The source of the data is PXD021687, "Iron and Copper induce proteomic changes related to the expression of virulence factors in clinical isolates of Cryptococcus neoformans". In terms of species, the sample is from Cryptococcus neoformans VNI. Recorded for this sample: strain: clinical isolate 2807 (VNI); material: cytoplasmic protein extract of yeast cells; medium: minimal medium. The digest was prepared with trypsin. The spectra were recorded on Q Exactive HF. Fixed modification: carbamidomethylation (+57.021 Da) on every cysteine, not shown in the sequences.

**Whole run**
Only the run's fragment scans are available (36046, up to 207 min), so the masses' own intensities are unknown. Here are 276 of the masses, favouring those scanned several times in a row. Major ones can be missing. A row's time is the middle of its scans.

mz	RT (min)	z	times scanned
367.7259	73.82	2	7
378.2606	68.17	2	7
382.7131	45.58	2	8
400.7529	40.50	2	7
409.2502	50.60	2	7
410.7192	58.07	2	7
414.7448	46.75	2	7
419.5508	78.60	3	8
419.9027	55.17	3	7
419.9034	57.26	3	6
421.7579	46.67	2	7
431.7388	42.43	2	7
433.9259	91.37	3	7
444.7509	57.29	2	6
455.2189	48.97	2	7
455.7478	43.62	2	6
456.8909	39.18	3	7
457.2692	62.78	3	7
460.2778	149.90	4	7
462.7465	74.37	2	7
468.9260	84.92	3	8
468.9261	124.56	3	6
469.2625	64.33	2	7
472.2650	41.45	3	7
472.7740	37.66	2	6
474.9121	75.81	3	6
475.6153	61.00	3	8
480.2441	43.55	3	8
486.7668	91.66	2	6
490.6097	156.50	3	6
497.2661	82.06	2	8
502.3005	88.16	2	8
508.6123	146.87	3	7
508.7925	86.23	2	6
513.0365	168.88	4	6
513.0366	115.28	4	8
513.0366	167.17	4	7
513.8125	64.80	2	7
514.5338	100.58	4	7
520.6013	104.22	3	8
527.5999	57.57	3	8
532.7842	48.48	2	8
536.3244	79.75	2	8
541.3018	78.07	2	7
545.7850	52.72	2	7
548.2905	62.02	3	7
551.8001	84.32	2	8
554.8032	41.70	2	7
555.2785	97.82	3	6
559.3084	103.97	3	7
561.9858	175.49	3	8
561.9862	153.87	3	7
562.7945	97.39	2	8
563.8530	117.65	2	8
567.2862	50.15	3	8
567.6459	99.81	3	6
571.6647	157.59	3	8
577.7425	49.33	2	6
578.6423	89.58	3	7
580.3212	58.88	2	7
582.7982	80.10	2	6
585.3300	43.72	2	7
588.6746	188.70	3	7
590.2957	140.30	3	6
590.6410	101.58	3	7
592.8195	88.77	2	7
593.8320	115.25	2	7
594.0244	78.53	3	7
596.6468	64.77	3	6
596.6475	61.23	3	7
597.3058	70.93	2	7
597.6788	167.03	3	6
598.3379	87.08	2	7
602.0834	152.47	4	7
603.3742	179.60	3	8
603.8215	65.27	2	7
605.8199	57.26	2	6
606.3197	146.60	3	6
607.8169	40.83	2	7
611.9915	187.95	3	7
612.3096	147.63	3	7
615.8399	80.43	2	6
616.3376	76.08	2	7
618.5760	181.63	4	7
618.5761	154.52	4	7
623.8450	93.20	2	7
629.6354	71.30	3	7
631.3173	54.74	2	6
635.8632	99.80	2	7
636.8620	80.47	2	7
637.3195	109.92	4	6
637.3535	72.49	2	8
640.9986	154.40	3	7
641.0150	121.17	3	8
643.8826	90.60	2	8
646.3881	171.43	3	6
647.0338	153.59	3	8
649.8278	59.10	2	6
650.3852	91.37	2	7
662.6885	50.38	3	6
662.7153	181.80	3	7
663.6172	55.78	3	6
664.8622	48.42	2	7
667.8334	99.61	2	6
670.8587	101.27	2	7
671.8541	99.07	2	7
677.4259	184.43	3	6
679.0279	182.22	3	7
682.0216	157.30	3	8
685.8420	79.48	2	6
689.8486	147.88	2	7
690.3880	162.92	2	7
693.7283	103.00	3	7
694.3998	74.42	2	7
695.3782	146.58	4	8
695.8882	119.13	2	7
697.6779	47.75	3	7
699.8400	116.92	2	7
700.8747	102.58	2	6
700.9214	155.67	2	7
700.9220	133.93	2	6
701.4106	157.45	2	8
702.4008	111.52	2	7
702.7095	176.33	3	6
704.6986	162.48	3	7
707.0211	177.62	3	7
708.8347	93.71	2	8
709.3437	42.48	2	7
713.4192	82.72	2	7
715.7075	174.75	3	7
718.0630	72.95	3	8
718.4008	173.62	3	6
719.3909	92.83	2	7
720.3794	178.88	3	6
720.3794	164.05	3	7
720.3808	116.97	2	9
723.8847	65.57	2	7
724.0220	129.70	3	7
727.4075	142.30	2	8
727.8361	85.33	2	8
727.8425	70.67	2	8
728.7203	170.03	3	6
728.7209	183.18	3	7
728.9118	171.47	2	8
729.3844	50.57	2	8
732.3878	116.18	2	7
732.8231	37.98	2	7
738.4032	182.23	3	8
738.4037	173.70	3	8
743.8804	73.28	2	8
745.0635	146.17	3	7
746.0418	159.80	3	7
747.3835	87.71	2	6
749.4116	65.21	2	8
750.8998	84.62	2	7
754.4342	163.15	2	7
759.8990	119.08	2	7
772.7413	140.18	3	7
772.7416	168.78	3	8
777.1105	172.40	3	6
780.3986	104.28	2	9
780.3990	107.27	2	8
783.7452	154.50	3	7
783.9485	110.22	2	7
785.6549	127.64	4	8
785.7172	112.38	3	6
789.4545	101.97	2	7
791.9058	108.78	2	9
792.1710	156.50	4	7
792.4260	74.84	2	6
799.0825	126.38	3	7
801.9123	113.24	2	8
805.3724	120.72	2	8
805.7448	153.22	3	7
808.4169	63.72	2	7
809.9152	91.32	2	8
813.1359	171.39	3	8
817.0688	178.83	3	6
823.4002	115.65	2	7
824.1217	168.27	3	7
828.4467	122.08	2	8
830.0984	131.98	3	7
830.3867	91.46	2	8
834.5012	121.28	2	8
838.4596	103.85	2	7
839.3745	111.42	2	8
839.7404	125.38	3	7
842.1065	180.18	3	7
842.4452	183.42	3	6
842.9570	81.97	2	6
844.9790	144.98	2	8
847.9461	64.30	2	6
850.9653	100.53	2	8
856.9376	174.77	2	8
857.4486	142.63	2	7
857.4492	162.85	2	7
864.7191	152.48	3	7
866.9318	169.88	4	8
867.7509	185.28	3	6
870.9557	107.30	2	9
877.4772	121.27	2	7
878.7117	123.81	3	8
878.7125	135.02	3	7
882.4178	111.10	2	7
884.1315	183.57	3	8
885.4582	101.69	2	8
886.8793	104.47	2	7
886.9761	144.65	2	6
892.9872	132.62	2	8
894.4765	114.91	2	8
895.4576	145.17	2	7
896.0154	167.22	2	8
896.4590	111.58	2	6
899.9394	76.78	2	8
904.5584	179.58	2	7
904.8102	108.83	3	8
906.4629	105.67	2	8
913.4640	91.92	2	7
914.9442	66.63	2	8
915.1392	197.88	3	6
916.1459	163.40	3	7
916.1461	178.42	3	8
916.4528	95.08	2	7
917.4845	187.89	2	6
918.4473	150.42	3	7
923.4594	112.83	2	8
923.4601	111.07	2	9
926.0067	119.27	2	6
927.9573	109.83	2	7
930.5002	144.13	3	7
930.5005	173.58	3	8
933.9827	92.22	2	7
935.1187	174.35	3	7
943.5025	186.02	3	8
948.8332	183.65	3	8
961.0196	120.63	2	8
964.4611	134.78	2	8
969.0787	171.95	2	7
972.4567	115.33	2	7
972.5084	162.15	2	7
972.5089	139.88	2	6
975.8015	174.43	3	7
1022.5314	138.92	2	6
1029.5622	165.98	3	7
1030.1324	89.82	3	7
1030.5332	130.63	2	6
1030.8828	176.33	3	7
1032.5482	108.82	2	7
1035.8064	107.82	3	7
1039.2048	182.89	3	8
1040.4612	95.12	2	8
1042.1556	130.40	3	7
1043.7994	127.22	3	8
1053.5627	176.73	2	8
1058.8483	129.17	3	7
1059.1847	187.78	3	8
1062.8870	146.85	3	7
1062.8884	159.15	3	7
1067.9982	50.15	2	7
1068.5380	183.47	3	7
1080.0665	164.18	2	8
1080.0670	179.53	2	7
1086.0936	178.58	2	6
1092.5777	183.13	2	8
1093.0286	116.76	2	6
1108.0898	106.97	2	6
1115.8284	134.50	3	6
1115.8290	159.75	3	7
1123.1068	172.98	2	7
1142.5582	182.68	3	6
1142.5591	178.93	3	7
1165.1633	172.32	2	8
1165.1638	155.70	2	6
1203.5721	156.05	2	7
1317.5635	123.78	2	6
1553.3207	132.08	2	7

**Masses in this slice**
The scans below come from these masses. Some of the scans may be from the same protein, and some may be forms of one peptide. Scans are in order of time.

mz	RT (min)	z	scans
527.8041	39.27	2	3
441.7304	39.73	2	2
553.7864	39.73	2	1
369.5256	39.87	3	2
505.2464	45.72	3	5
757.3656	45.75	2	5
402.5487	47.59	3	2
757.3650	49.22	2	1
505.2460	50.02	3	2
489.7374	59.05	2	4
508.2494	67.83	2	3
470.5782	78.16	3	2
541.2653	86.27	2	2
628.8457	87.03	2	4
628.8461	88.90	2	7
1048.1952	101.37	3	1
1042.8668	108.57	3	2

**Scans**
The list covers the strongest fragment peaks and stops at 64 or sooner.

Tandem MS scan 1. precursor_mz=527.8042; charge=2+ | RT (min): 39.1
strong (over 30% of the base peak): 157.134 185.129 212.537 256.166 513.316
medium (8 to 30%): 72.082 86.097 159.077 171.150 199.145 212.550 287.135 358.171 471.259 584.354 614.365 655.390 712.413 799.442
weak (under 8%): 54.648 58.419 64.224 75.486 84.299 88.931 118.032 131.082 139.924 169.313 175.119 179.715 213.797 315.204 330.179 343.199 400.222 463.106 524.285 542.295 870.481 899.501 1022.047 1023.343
Peak assignments: y1 +R (175.119); y4 +PLQ (513.316); y5 +A (584.354); y6 +A (655.390); y7 +G (712.413); y8 +S (799.442); y9 +A (870.481); b2 +AL (185.129); b3 +A (256.166); b4 +S (343.199); b5 +G (400.222); b6 +A (471.259); b7 +A (542.295); b7-18 (524.285); a2 (157.134); a4 (315.204); int AS-28 (131.082); int AS (159.077); int ASGA (287.135); immonium L/I (86.097)
Putative peptide: ALASGAAPLQR
Match confidence: confident, 99%

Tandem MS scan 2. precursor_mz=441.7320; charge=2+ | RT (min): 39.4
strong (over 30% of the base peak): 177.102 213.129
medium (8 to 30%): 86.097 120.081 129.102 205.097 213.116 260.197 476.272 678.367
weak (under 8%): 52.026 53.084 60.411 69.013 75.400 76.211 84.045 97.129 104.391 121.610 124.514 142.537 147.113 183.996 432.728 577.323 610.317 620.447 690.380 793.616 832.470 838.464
Peak assignments: y1 +K (147.113); y2 +L (260.197); y4 +SE (476.272); y5 +T (577.323); y6 +T (678.367); b2 +GF (205.097); y1-18 (129.102); a2 (177.102); parent-18(2+) (432.728); immonium E-18 (84.045); immonium L/I (86.097); immonium F (120.081)
Putative peptide: GFTTSELK
Match confidence: confident, 99%

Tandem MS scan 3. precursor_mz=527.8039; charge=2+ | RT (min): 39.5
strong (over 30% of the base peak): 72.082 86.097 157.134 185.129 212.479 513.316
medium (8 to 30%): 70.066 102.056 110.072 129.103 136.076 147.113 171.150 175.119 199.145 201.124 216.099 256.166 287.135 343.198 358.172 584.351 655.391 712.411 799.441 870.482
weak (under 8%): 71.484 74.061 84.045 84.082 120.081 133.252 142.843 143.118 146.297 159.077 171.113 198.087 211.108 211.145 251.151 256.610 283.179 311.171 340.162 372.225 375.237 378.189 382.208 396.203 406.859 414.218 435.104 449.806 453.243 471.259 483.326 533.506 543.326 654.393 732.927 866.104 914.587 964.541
The same precursor as scan 1 and at about the same time. Recurring here: scan 1's b6, y1, y4, y5, y6, y7, y8 and y9.
Peak assignments: y1 +R (175.119); y4 +PLQ (513.316); y5 +A (584.351); y6 +A (655.391); y7 +G (712.411); y8 +S (799.441); y9 +A (870.482); b2 +AL (185.129); b3 +A (256.166); b4 +S (343.198); b6 +GA (471.259); b5-18 (382.208); b6-18 (453.243); a2 (157.134); int AS (159.077); int ASG-18 (198.087); int PL (211.145); int ASG (216.099); int ASGA (287.135); immonium P (70.066); immonium Q-17 (84.045); immonium L/I (86.097)
Putative peptide: ALASGAAPLQR
Match confidence: confident, 99%

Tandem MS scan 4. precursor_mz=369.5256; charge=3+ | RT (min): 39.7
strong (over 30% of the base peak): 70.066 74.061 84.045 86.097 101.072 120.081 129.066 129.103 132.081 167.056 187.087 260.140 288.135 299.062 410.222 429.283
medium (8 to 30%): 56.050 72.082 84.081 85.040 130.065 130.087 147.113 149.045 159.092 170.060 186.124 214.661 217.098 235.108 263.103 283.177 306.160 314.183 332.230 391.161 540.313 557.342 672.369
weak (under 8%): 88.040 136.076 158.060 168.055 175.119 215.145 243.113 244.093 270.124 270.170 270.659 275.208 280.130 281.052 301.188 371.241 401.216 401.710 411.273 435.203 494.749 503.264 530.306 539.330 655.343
Peak assignments: y1 +K (147.113); y1(2+) (74.061); y2 +K (275.208); y3 +G (332.230); y4 +P (429.283); y4(2+) (215.145); y5 +Q (557.342); y6 +D (672.369); y7(2+) +F (410.222); y8(2+) +W (503.264); b2 +TW (288.135); b3 +F (435.203); y1-18 (129.103); y1-17 (130.087); y4-18 (411.273); y5-17 (540.313); y5-17(2+) (270.659); y6-17 (655.343); y7-18(2+) (401.216); y7-17(2+) (401.710); y8-17(2+) (494.749); b2-18 (270.124); a2 (260.140); int GK (186.124); int FD-28 (235.108); int DQ (244.093); int FD (263.103); int PGK (283.177); int FDQ (391.161); immonium P (70.066); immonium Q-17 (84.045); immonium K-17 (84.081); immonium D (88.040); immonium Q (101.072); immonium F (120.081); immonium W (159.092)
Putative peptide: TWFDQPGKK
Match confidence: confident, 99%

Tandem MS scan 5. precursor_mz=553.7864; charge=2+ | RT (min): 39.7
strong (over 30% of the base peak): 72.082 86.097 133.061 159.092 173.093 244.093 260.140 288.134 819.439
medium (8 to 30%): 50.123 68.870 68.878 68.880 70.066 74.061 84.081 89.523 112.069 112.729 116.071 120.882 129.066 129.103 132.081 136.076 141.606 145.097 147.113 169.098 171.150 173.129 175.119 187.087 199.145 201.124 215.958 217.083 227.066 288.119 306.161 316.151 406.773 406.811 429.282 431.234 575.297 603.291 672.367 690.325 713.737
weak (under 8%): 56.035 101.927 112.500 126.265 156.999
The same neutral mass as scan 4, in a different charge state and at about the same time. Recurring here: scan 4's b2, y1, y4 and y6.
Peak assignments: y1 +K (147.113); y4 +PGK (429.282); y6 +DQ (672.367); y7 +F (819.439); b2 +TW (288.134); y1-18 (129.103); a1 (74.061); a2 (260.140); immonium P (70.066); immonium K-17 (84.081); immonium W (159.092)
Putative peptide: TWFDQPGKK
Match confidence: fairly confident, 95%

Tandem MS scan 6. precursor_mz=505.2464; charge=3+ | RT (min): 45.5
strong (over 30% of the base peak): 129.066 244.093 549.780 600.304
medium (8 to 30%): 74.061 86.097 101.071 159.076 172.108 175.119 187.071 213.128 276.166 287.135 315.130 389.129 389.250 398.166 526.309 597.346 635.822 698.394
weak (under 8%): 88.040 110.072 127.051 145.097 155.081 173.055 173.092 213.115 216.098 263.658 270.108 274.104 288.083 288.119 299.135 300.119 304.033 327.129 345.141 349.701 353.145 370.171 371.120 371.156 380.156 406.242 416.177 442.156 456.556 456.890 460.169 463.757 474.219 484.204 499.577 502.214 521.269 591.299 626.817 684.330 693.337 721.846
Peak assignments: y1 +R (175.119); y2 +T (276.166); y3 +I (389.250); y4 +H (526.309); y4(2+) (263.658); y5 +A (597.346); y6 +T (698.394); y6(2+) (349.701); y7(2+) +L (406.242); y8(2+) +D (463.757); y9(2+) +D (521.269); y10(2+) +G (549.780); y11(2+) +T (600.304); y12(2+) +A (635.822); y13(2+) +D (693.337); y14(2+) +G (721.846); b2 +AG (129.066); b3 +D (244.093); b4 +A (315.130); b5 +T (416.177); y11-18(2+) (591.299); y12-18(2+) (626.817); y13-18(2+) (684.330); b5-18 (398.166); a2 (101.071); a3 (216.098); a4 (287.135); int AT-28 (145.097); int AT-18 (155.081); int TG (159.076); int GD (173.055); int AT (173.092); int DA (187.071); int DAT-18 (270.108); int TGD (274.104); int GDD (288.083); int DAT (288.119); int GDAT (345.141); int TGDD (389.129); immonium T (74.061); immonium L/I (86.097); immonium D (88.040); immonium H (110.072)
Putative peptide: AGDATGDDLTAHITR
Match confidence: confident, 99%

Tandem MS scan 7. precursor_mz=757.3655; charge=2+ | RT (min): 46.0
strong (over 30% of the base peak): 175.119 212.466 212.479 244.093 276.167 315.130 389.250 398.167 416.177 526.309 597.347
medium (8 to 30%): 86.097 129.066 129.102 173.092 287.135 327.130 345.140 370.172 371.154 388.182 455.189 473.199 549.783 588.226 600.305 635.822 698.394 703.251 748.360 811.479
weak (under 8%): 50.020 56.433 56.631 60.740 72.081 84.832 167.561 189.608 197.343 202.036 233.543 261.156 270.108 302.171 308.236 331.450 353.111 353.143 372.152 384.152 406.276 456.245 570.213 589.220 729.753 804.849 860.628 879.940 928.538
Same neutral mass as scan 6, at another charge and at about the same time. Recurring here: that scan's y2, y3, y4, y5, y6, y10(2+), y11(2+) and y12(2+).
Peak assignments: y1 +R (175.119); y2 +T (276.167); y3 +I (389.250); y4 +H (526.309); y5 +A (597.347); y6 +T (698.394); y7 +L (811.479); y10(2+) +GDD (549.783); y11(2+) +T (600.305); y12(2+) +A (635.822); b2 +AG (129.066); b3 +D (244.093); b4 +A (315.130); b5 +T (416.177); b6 +G (473.199); b7 +D (588.226); b8 +D (703.251); b5-18 (398.167); b6-18 (455.189); b7-18 (570.213); a4 (287.135); a5 (388.182); parent-18(2+) (748.360); int AT (173.092); int GDAT (345.140); immonium L/I (86.097)
Putative peptide: AGDATGDDLTAHITR
Match confidence: confident, 99%

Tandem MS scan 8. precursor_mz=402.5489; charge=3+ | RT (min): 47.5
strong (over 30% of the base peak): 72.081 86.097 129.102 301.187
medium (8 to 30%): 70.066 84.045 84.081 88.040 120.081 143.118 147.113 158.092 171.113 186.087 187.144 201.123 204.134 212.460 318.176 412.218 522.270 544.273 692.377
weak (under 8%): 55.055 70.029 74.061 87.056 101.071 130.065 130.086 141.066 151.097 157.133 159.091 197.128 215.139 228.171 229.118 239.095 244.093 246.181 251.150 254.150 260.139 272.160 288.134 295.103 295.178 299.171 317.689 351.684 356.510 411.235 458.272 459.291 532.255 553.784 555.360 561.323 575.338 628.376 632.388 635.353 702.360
Peak assignments: y1 +K (147.113); y1(2+) (74.061); y2 +G (204.134); y3 +P (301.187); y3(2+) (151.097); y5 +DQ (544.273); y9(2+) (553.784); b2 +VK (228.171); y1-18 (129.102); y1-17 (130.086); y4-18 (411.235); y4-17 (412.218); immonium P (70.066); immonium V (72.081); immonium Q-17 (84.045); immonium K-17 (84.081); immonium D (88.040); immonium Q (101.071); immonium F (120.081); immonium W (159.091)
Putative peptide: VKTWFDQPGK
Match confidence: confident, 99%

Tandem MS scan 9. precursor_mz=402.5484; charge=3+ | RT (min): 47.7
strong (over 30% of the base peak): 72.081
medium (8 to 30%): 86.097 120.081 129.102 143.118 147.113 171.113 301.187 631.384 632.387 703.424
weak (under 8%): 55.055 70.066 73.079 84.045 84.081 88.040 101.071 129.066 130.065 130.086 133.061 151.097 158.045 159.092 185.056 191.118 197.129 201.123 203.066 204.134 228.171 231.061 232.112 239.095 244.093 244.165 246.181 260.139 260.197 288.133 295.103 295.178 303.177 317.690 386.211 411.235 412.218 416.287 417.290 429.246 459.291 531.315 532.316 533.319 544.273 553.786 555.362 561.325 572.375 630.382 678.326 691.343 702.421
Same precursor as scan 8 and at about the same time. Shared peaks include scan 8's b2, y1, y2, y3, y3(2+), y5 and y9(2+).
Peak assignments: y1 +K (147.113); y2 +G (204.134); y3 +P (301.187); y3(2+) (151.097); y4 +Q (429.246); y5 +D (544.273); y6 +F (691.343); y9(2+) +KTW (553.786); b2 +VK (228.171); y1-18 (129.102); y1-17 (130.086); y4-18 (411.235); y4-17 (412.218); int DQ (244.093); int TW-28 (260.139); int TW (288.133); immonium P (70.066); immonium V (72.081); immonium Q-17 (84.045); immonium K-17 (84.081); immonium D (88.040); immonium Q (101.071); immonium F (120.081); immonium W (159.092)
Putative peptide: VKTWFDQPGK
Match confidence: confident, 99%

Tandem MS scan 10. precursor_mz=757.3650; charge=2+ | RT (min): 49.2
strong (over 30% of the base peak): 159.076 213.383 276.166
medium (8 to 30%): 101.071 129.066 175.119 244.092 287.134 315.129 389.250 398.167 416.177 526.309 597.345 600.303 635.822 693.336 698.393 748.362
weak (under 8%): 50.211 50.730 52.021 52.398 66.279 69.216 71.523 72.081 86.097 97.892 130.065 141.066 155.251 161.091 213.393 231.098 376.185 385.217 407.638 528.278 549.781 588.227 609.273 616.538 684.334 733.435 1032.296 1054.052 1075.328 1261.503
The same precursor as scan 7, but 3 min later. The peaks in common include scan 7's y2, y3, y4, y5, y6, y10(2+), y11(2+) and y12(2+).
Peak assignments: y1 +R (175.119); y2 +T (276.166); y3 +I (389.250); y4 +H (526.309); y5 +A (597.345); y6 +T (698.393); y10(2+) (549.781); y11(2+) +T (600.303); y12(2+) +A (635.822); y13(2+) +D (693.336); b2 +AG (129.066); b3 +D (244.092); b4 +A (315.129); b5 +T (416.177); b7 +GD (588.227); y13-18(2+) (684.334); b5-18 (398.167); a2 (101.071); a4 (287.134); parent-18(2+) (748.362); int TG-18 (141.066); int TG (159.076); immonium L/I (86.097)
Putative peptide: AGDATGDDLTAHITR
Match confidence: confident, 99%

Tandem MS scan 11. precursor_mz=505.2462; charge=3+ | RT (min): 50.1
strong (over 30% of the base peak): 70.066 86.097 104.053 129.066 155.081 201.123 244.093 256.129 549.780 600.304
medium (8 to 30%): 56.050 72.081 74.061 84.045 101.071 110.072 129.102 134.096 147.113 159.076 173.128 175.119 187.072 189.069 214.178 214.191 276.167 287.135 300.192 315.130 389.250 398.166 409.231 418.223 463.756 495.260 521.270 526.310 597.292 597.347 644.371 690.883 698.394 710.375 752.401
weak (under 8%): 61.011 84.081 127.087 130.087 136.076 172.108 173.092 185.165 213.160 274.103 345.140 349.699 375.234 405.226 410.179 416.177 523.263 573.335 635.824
Same neutral mass as scan 7, at another charge, but 4 min later. The peaks in common include scan 7's y2, y3, y4, y5, y6, y10(2+), y11(2+) and y12(2+).
Peak assignments: y1 +R (175.119); y2 +T (276.167); y3 +I (389.250); y4 +H (526.310); y5 +A (597.347); y6 +T (698.394); y6(2+) (349.699); y8(2+) +DL (463.756); y9(2+) +D (521.270); y10(2+) +G (549.780); y11(2+) +T (600.304); y12(2+) +A (635.824); b2 +AG (129.066); b3 +D (244.093); b4 +A (315.130); b5 +T (416.177); b5-18 (398.166); a2 (101.071); a4 (287.135); int TGD (274.103); int GDAT (345.140); immonium T (74.061); immonium L/I (86.097); immonium H (110.072)
Putative peptide: AGDATGDDLTAHITR
Match confidence: confident, 99%

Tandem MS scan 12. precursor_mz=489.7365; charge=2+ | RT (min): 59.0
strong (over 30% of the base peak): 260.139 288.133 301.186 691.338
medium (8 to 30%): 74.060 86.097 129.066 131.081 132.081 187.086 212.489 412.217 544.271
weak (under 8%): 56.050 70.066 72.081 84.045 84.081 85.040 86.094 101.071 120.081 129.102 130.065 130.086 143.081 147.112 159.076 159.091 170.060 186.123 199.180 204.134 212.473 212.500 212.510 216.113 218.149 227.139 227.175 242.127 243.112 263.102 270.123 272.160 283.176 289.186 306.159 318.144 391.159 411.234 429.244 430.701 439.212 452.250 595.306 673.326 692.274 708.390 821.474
Compared with scan 4, the neutral mass is about 128.10 Da lighter. Recurring here: scan 4's b2 and y1. Moved by the same mass, divided by the ion's charge: scan 4's y3 to 204.134 (y2 here), y4 to 301.186 (y3 here), y5 to 429.244 (y4 here), y6 to 544.271 (y5 here), y8(2+) to 439.212 (y7(2+) here).
Peak assignments: y1 +K (147.112); y2 +G (204.134); y3 +P (301.186); y4 +Q (429.244); y5 +D (544.271); y6 +F (691.338); y7(2+) +W (439.212); b2 +TW (288.133); y1-18 (129.102); y1-17 (130.086); y2-18 (186.123); y3-18 (283.176); y4-18 (411.234); y4-17 (412.217); y6-18 (673.326); y7-17(2+) (430.701); b2-18 (270.123); a1 (74.060); a2 (260.139); int FD (263.102); int FDQ (391.159); immonium P (70.066); immonium Q-17 (84.045); immonium K-17 (84.081); immonium Q (101.071); immonium F (120.081); immonium W (159.091)
Putative peptide: TWFDQPGK
Match confidence: confident, 99%

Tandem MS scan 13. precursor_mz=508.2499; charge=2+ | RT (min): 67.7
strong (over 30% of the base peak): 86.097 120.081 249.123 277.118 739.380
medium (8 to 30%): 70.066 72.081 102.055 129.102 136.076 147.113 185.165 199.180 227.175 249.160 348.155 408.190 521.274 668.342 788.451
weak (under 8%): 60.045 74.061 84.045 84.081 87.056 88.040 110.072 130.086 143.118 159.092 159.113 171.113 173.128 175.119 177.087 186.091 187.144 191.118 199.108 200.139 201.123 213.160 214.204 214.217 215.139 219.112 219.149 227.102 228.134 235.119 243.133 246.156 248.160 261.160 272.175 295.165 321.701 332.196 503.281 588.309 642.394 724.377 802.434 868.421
Peak assignments: y1 +K (147.113); y2 +T (248.160); y3 +C (408.190); y4 +L (521.274); y5 +F (668.342); y6 +A (739.380); y7 +E (868.421); b2 +FE (277.118); b3 +A (348.155); y1-18 (129.102); y1-17 (130.086); a2 (249.123); int AF-28 (191.118); int AF (219.112); int FL (261.160); int AFL (332.196); immonium T (74.061); immonium E-18 (84.045); immonium K-17 (84.081); immonium L/I (86.097); immonium E (102.055); immonium F (120.081)
Putative peptide: FEAFLCTK
Match confidence: confident, 99%

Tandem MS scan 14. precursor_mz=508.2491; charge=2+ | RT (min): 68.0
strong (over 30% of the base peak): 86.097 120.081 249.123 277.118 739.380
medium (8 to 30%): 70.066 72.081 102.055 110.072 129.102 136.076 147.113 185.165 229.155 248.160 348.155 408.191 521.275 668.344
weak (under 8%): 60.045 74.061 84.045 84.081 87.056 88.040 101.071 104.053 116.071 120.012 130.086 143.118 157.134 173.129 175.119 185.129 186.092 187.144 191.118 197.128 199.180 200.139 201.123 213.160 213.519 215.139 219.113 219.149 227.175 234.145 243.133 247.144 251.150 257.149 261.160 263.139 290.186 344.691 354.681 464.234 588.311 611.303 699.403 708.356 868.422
Same precursor as scan 13 and at about the same time. Recurring here: that scan's b3, y1, y2, y3, y4, y5, y6 and y7.
Peak assignments: y1 +K (147.113); y2 +T (248.160); y3 +C (408.191); y4 +L (521.275); y5 +F (668.344); y6 +A (739.380); y7 +E (868.422); b2 +FE (277.118); b3 +A (348.155); y1-18 (129.102); y1-17 (130.086); a2 (249.123); int AF-28 (191.118); int AF (219.113); int FL (261.160); immonium T (74.061); immonium E-18 (84.045); immonium K-17 (84.081); immonium L/I (86.097); immonium E (102.055); immonium F (120.081)
Putative peptide: FEAFLCTK
Match confidence: confident, 99%

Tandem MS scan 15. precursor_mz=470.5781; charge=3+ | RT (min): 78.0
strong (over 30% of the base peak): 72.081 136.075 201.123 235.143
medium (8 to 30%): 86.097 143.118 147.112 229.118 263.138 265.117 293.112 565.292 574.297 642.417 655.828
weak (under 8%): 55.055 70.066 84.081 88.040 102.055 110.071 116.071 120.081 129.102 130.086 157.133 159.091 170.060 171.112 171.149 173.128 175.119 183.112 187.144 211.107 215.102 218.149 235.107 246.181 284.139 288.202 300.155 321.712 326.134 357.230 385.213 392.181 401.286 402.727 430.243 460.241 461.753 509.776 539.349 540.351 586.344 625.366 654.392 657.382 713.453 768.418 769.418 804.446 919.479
Peak assignments: y1 +K (147.112); y3 +PW (430.243); y4 +R (586.344); y5 +A (657.382); y6 +F (804.446); y6(2+) (402.727); y7 +D (919.479); y7(2+) (460.241); y8(2+) +V (509.776); y9(2+) +E (574.297); y10(2+) +Y (655.828); b2 +VY (263.138); b3 +E (392.181); y1-18 (129.102); y1-17 (130.086); y9-18(2+) (565.292); a2 (235.143); int EV-28 (201.123); int EV-18 (211.107); int VD (215.102); int EV (229.118); int YE-28 (265.117); int PW (284.139); int YE (293.112); immonium P (70.066); immonium V (72.081); immonium K-17 (84.081); immonium D (88.040); immonium E (102.055); immonium F (120.081); immonium Y (136.075); immonium W (159.091)
Putative peptide: VYEVDFARPWK
Match confidence: confident, 99%

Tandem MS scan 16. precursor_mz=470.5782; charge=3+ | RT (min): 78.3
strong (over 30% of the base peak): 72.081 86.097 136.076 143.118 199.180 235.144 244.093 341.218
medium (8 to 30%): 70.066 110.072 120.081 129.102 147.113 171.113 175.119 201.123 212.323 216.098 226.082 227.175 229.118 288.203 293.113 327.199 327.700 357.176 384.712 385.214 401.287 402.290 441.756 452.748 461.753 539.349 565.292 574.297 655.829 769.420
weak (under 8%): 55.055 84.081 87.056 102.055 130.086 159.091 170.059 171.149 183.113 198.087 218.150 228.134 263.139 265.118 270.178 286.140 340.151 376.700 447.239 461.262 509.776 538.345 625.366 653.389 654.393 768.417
The same precursor as scan 15 and at about the same time. The peaks in common include that scan's b2, y1, y8(2+), y9(2+) and y10(2+).
Peak assignments: y1 +K (147.113); y8(2+) (509.776); y9(2+) +E (574.297); y10(2+) +Y (655.829); b2 +VY (263.139); y1-18 (129.102); y1-17 (130.086); y9-18(2+) (565.292); a2 (235.144); immonium P (70.066); immonium V (72.081); immonium K-17 (84.081); immonium E (102.055); immonium F (120.081); immonium Y (136.076); immonium W (159.091)
Putative peptide: VYEVDFARPWK
Match confidence: fairly confident, 90%

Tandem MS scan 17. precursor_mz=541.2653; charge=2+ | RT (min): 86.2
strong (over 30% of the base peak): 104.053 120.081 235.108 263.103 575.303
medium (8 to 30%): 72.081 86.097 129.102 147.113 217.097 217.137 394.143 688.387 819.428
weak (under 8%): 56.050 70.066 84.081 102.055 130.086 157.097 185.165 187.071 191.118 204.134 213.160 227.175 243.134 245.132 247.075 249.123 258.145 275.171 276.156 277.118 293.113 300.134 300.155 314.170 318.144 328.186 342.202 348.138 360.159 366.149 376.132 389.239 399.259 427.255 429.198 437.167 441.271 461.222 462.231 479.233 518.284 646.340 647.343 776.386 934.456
Peak assignments: y1 +K (147.113); y2 +E (276.156); y3 +L (389.239); y4 +E (518.284); y5 +G (575.303); y6 +I (688.387); y7 +M (819.428); y8 +D (934.456); b2 +FD (263.103); b3 +M (394.143); y1-18 (129.102); y1-17 (130.086); y2-18 (258.145); b3-18 (376.132); a2 (235.108); a3 (366.149); int GE (187.071); int MI-28 (217.137); int EL (243.134); int MI (245.132); int DM (247.075); int IGE (300.155); int DMI (360.159); int GELE (429.198); immonium K-17 (84.081); immonium L/I (86.097); immonium E (102.055); immonium M (104.053); immonium F (120.081)
Putative peptide: FDMIGELEK
Match confidence: confident, 99%

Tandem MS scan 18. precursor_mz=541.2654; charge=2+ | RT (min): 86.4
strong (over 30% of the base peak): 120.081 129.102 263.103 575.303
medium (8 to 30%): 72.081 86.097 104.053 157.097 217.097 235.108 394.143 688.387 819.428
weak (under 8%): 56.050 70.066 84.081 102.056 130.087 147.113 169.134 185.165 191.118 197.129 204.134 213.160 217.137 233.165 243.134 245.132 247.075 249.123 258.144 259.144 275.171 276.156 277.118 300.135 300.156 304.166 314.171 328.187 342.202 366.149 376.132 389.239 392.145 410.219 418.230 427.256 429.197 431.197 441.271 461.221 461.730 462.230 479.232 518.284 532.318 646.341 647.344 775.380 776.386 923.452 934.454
Same precursor as scan 17 and at about the same time. The peaks in common include scan 17's y1, y2, y3, y4, y5, y6, y7 and y8.
Peak assignments: y1 +K (147.113); y2 +E (276.156); y3 +L (389.239); y4 +E (518.284); y5 +G (575.303); y6 +I (688.387); y7 +M (819.428); y7(2+) (410.219); y8 +D (934.454); b2 +FD (263.103); b3 +M (394.143); y1-18 (129.102); y1-17 (130.087); y2-18 (258.144); b3-18 (376.132); a2 (235.108); a3 (366.149); int MI-28 (217.137); int EL (243.134); int MI (245.132); int DM (247.075); int IGE (300.156); int GELE (429.197); int MIGE (431.197); immonium K-17 (84.081); immonium L/I (86.097); immonium E (102.056); immonium M (104.053); immonium F (120.081)
Putative peptide: FDMIGELEK
Match confidence: confident, 99%

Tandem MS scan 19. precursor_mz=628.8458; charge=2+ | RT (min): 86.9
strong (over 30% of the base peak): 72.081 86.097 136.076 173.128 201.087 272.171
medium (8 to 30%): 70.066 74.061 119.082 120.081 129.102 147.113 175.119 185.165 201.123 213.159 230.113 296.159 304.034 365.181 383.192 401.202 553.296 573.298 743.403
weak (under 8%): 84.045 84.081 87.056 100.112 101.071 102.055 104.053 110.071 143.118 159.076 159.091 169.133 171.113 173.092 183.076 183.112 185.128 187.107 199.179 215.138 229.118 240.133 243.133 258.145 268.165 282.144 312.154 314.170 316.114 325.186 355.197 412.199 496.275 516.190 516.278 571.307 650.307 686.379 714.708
Peak assignments: y1 +R (175.119); y2 +P (272.171); y5 +SVD (573.298); y6 +I (686.379); y7 +G (743.403); b2 +EA (201.087); b3 +L (314.170); b4 +S (401.202); b6 +LG (571.307); b2-18 (183.076); b3-18 (296.159); b4-18 (383.192); b5-18 (496.275); b6-18 (553.296); a1 (102.055); a2 (173.092); int LG-28 (143.118); int LG (171.113); int LS-28 (173.128); int LS-18 (183.112); int AL (185.128); int SV (187.107); int LS (201.123); int SLG-18 (240.133); int SLG (258.145); int VDP (312.154); immonium P (70.066); immonium V (72.081); immonium E-18 (84.045); immonium L/I (86.097)
Putative peptide: EALSLGISVDPR
Match confidence: confident, 99%

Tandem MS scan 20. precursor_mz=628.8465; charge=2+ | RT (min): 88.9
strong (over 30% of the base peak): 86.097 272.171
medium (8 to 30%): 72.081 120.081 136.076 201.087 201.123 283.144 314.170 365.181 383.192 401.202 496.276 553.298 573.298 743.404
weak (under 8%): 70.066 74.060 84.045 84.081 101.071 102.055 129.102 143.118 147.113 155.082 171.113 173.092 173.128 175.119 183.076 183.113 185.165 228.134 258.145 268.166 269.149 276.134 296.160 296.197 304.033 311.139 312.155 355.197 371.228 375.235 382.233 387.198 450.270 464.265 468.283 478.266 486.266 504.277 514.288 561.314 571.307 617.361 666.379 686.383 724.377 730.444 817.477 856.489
The same precursor as scan 19, but 2 min later. The peaks in common include that scan's b3, b4, b6, y1, y2, y5, y6 and y7.
Peak assignments: y1 +R (175.119); y2 +P (272.171); y3 +D (387.198); y4 +V (486.266); y5 +S (573.298); y6 +I (686.383); y7 +G (743.404); y8 +L (856.489); b2 +EA (201.087); b3 +L (314.170); b4 +S (401.202); b5 +L (514.288); b6 +G (571.307); b2-18 (183.076); b3-18 (296.160); b4-18 (383.192); b5-18 (496.276); b6-18 (553.298); b7-18 (666.379); a1 (102.055); a2 (173.092); int LG-28 (143.118); int LG (171.113); int LS-28 (173.128); int LS-18 (183.113); int LS (201.123); int SLG (258.145); int VDP (312.155); int LSLG (371.228); immonium P (70.066); immonium V (72.081); immonium E-18 (84.045); immonium L/I (86.097)
Putative peptide: EALSLGISVDPR
Match confidence: confident, 99%

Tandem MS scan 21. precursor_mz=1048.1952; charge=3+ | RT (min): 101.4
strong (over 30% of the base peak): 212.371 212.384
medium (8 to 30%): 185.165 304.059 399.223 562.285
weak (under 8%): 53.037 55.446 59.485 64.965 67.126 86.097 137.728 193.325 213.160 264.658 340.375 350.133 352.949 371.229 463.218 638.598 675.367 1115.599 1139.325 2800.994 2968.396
Peak assignments: b2 +LV (213.160); b4 +GE (399.223); b5 +Y (562.285); b6 +I (675.367); a2 (185.165); a4 (371.229); immonium L/I (86.097)
Putative peptide: LVGEYIENQCVNPSFIVGHPQVM[Oxidation]SPLAK
Match confidence: tentative, 60%

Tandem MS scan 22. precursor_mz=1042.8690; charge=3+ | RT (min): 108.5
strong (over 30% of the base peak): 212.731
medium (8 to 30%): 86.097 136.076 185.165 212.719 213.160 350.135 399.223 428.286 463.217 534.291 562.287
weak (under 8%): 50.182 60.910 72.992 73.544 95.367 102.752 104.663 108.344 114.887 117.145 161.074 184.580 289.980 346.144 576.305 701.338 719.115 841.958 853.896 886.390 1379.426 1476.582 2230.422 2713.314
Peak assignments: y4 (428.286); b2 +LV (213.160); b4 +GE (399.223); b5 +Y (562.287); a2 (185.165); a5 (534.291); int GEY (350.135); int GEYI (463.217); immonium L/I (86.097); immonium Y (136.076)
Putative peptide: LVGEYIENQCVNPSFIVGHPQVMSPLAK
Match confidence: tentative, 60%

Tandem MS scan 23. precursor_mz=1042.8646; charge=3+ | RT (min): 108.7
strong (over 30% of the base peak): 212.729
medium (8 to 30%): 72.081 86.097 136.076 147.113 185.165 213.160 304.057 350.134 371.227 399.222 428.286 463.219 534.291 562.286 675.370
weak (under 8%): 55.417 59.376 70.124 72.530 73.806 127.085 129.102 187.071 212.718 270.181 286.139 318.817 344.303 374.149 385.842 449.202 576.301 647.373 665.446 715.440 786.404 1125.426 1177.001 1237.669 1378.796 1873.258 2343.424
Peak assignments: y1 +K (147.113); y4 +PLA (428.286); b2 +LV (213.160); b3 +G (270.181); b4 +E (399.222); b5 +Y (562.286); b6 +I (675.370); y1-18 (129.102); b7-18 (786.404); a2 (185.165); a4 (371.227); a5 (534.291); a6 (647.373); int VGE (286.139); int GEY (350.134); int CVN (374.149); int VGEY (449.202); int GEYI (463.219); immonium V (72.081); immonium L/I (86.097); immonium Y (136.076)
Putative peptide: LVGEYIENQCVNPSFIVGHPQVMSPLAK
Match confidence: fairly confident, 90%

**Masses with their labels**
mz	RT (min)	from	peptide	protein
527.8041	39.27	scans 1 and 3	ALASGAAPLQR	Large subunit ribosomal protein L13e (J9W2G5)
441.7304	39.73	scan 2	GFTTSELK	Large subunit ribosomal protein L13e (J9W2G5)
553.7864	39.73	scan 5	TWFDQPGKK	Large subunit ribosomal protein L13e (J9W2G5)
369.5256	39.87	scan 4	TWFDQPGKK	Large subunit ribosomal protein L13e (J9W2G5)
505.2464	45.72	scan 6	AGDATGDDLTAHITR	Large subunit ribosomal protein L13e (J9W2G5)
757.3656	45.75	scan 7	AGDATGDDLTAHITR	Large subunit ribosomal protein L13e (J9W2G5)
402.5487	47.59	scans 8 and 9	VKTWFDQPGK	Large subunit ribosomal protein L13e (J9W2G5)
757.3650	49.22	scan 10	AGDATGDDLTAHITR	Large subunit ribosomal protein L13e (J9W2G5)
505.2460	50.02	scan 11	AGDATGDDLTAHITR	Large subunit ribosomal protein L13e (J9W2G5)
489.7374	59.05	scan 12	TWFDQPGK	Large subunit ribosomal protein L13e (J9W2G5)
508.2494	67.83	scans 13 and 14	FEAFLCTK	Lysine--tRNA ligase (J9VU49)
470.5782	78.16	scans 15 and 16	VYEVDFARPWK	Lysine--tRNA ligase (J9VU49)
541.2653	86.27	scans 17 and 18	FDMIGELEK	Lysine--tRNA ligase (J9VU49)
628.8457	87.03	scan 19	EALSLGISVDPR	Large subunit ribosomal protein L13e (J9W2G5)
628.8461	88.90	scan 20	EALSLGISVDPR	Large subunit ribosomal protein L13e (J9W2G5)
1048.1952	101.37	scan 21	LVGEYIENQCVNPSFIVGHPQVM[Oxidation]SPLAK (uncertain)	Lysine--tRNA ligase (J9VU49), if the peptide is right
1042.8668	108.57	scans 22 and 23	LVGEYIENQCVNPSFIVGHPQVMSPLAK	Lysine--tRNA ligase (J9VU49)

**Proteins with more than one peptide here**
- Scans 1, 2, 3, 4, 5, 6, 7, 8, 9, 10, 11, 12, 19 and 20: 7 peptides of Large subunit ribosomal protein L13e (CNAG_06095, J9W2G5). These scans cover residues 21-31, 42-52, 73-80, 88-99 and 134-148 of its 205 residues.
- Scans 13, 14, 15, 16, 17, 18 and 23: 4 peptides of Lysine--tRNA ligase (CNAG_04179, J9VU49). These scans cover residues 413-423, 425-433, 478-505 and 517-524 of its 630 residues. Scans 21 and 22 may belong here too.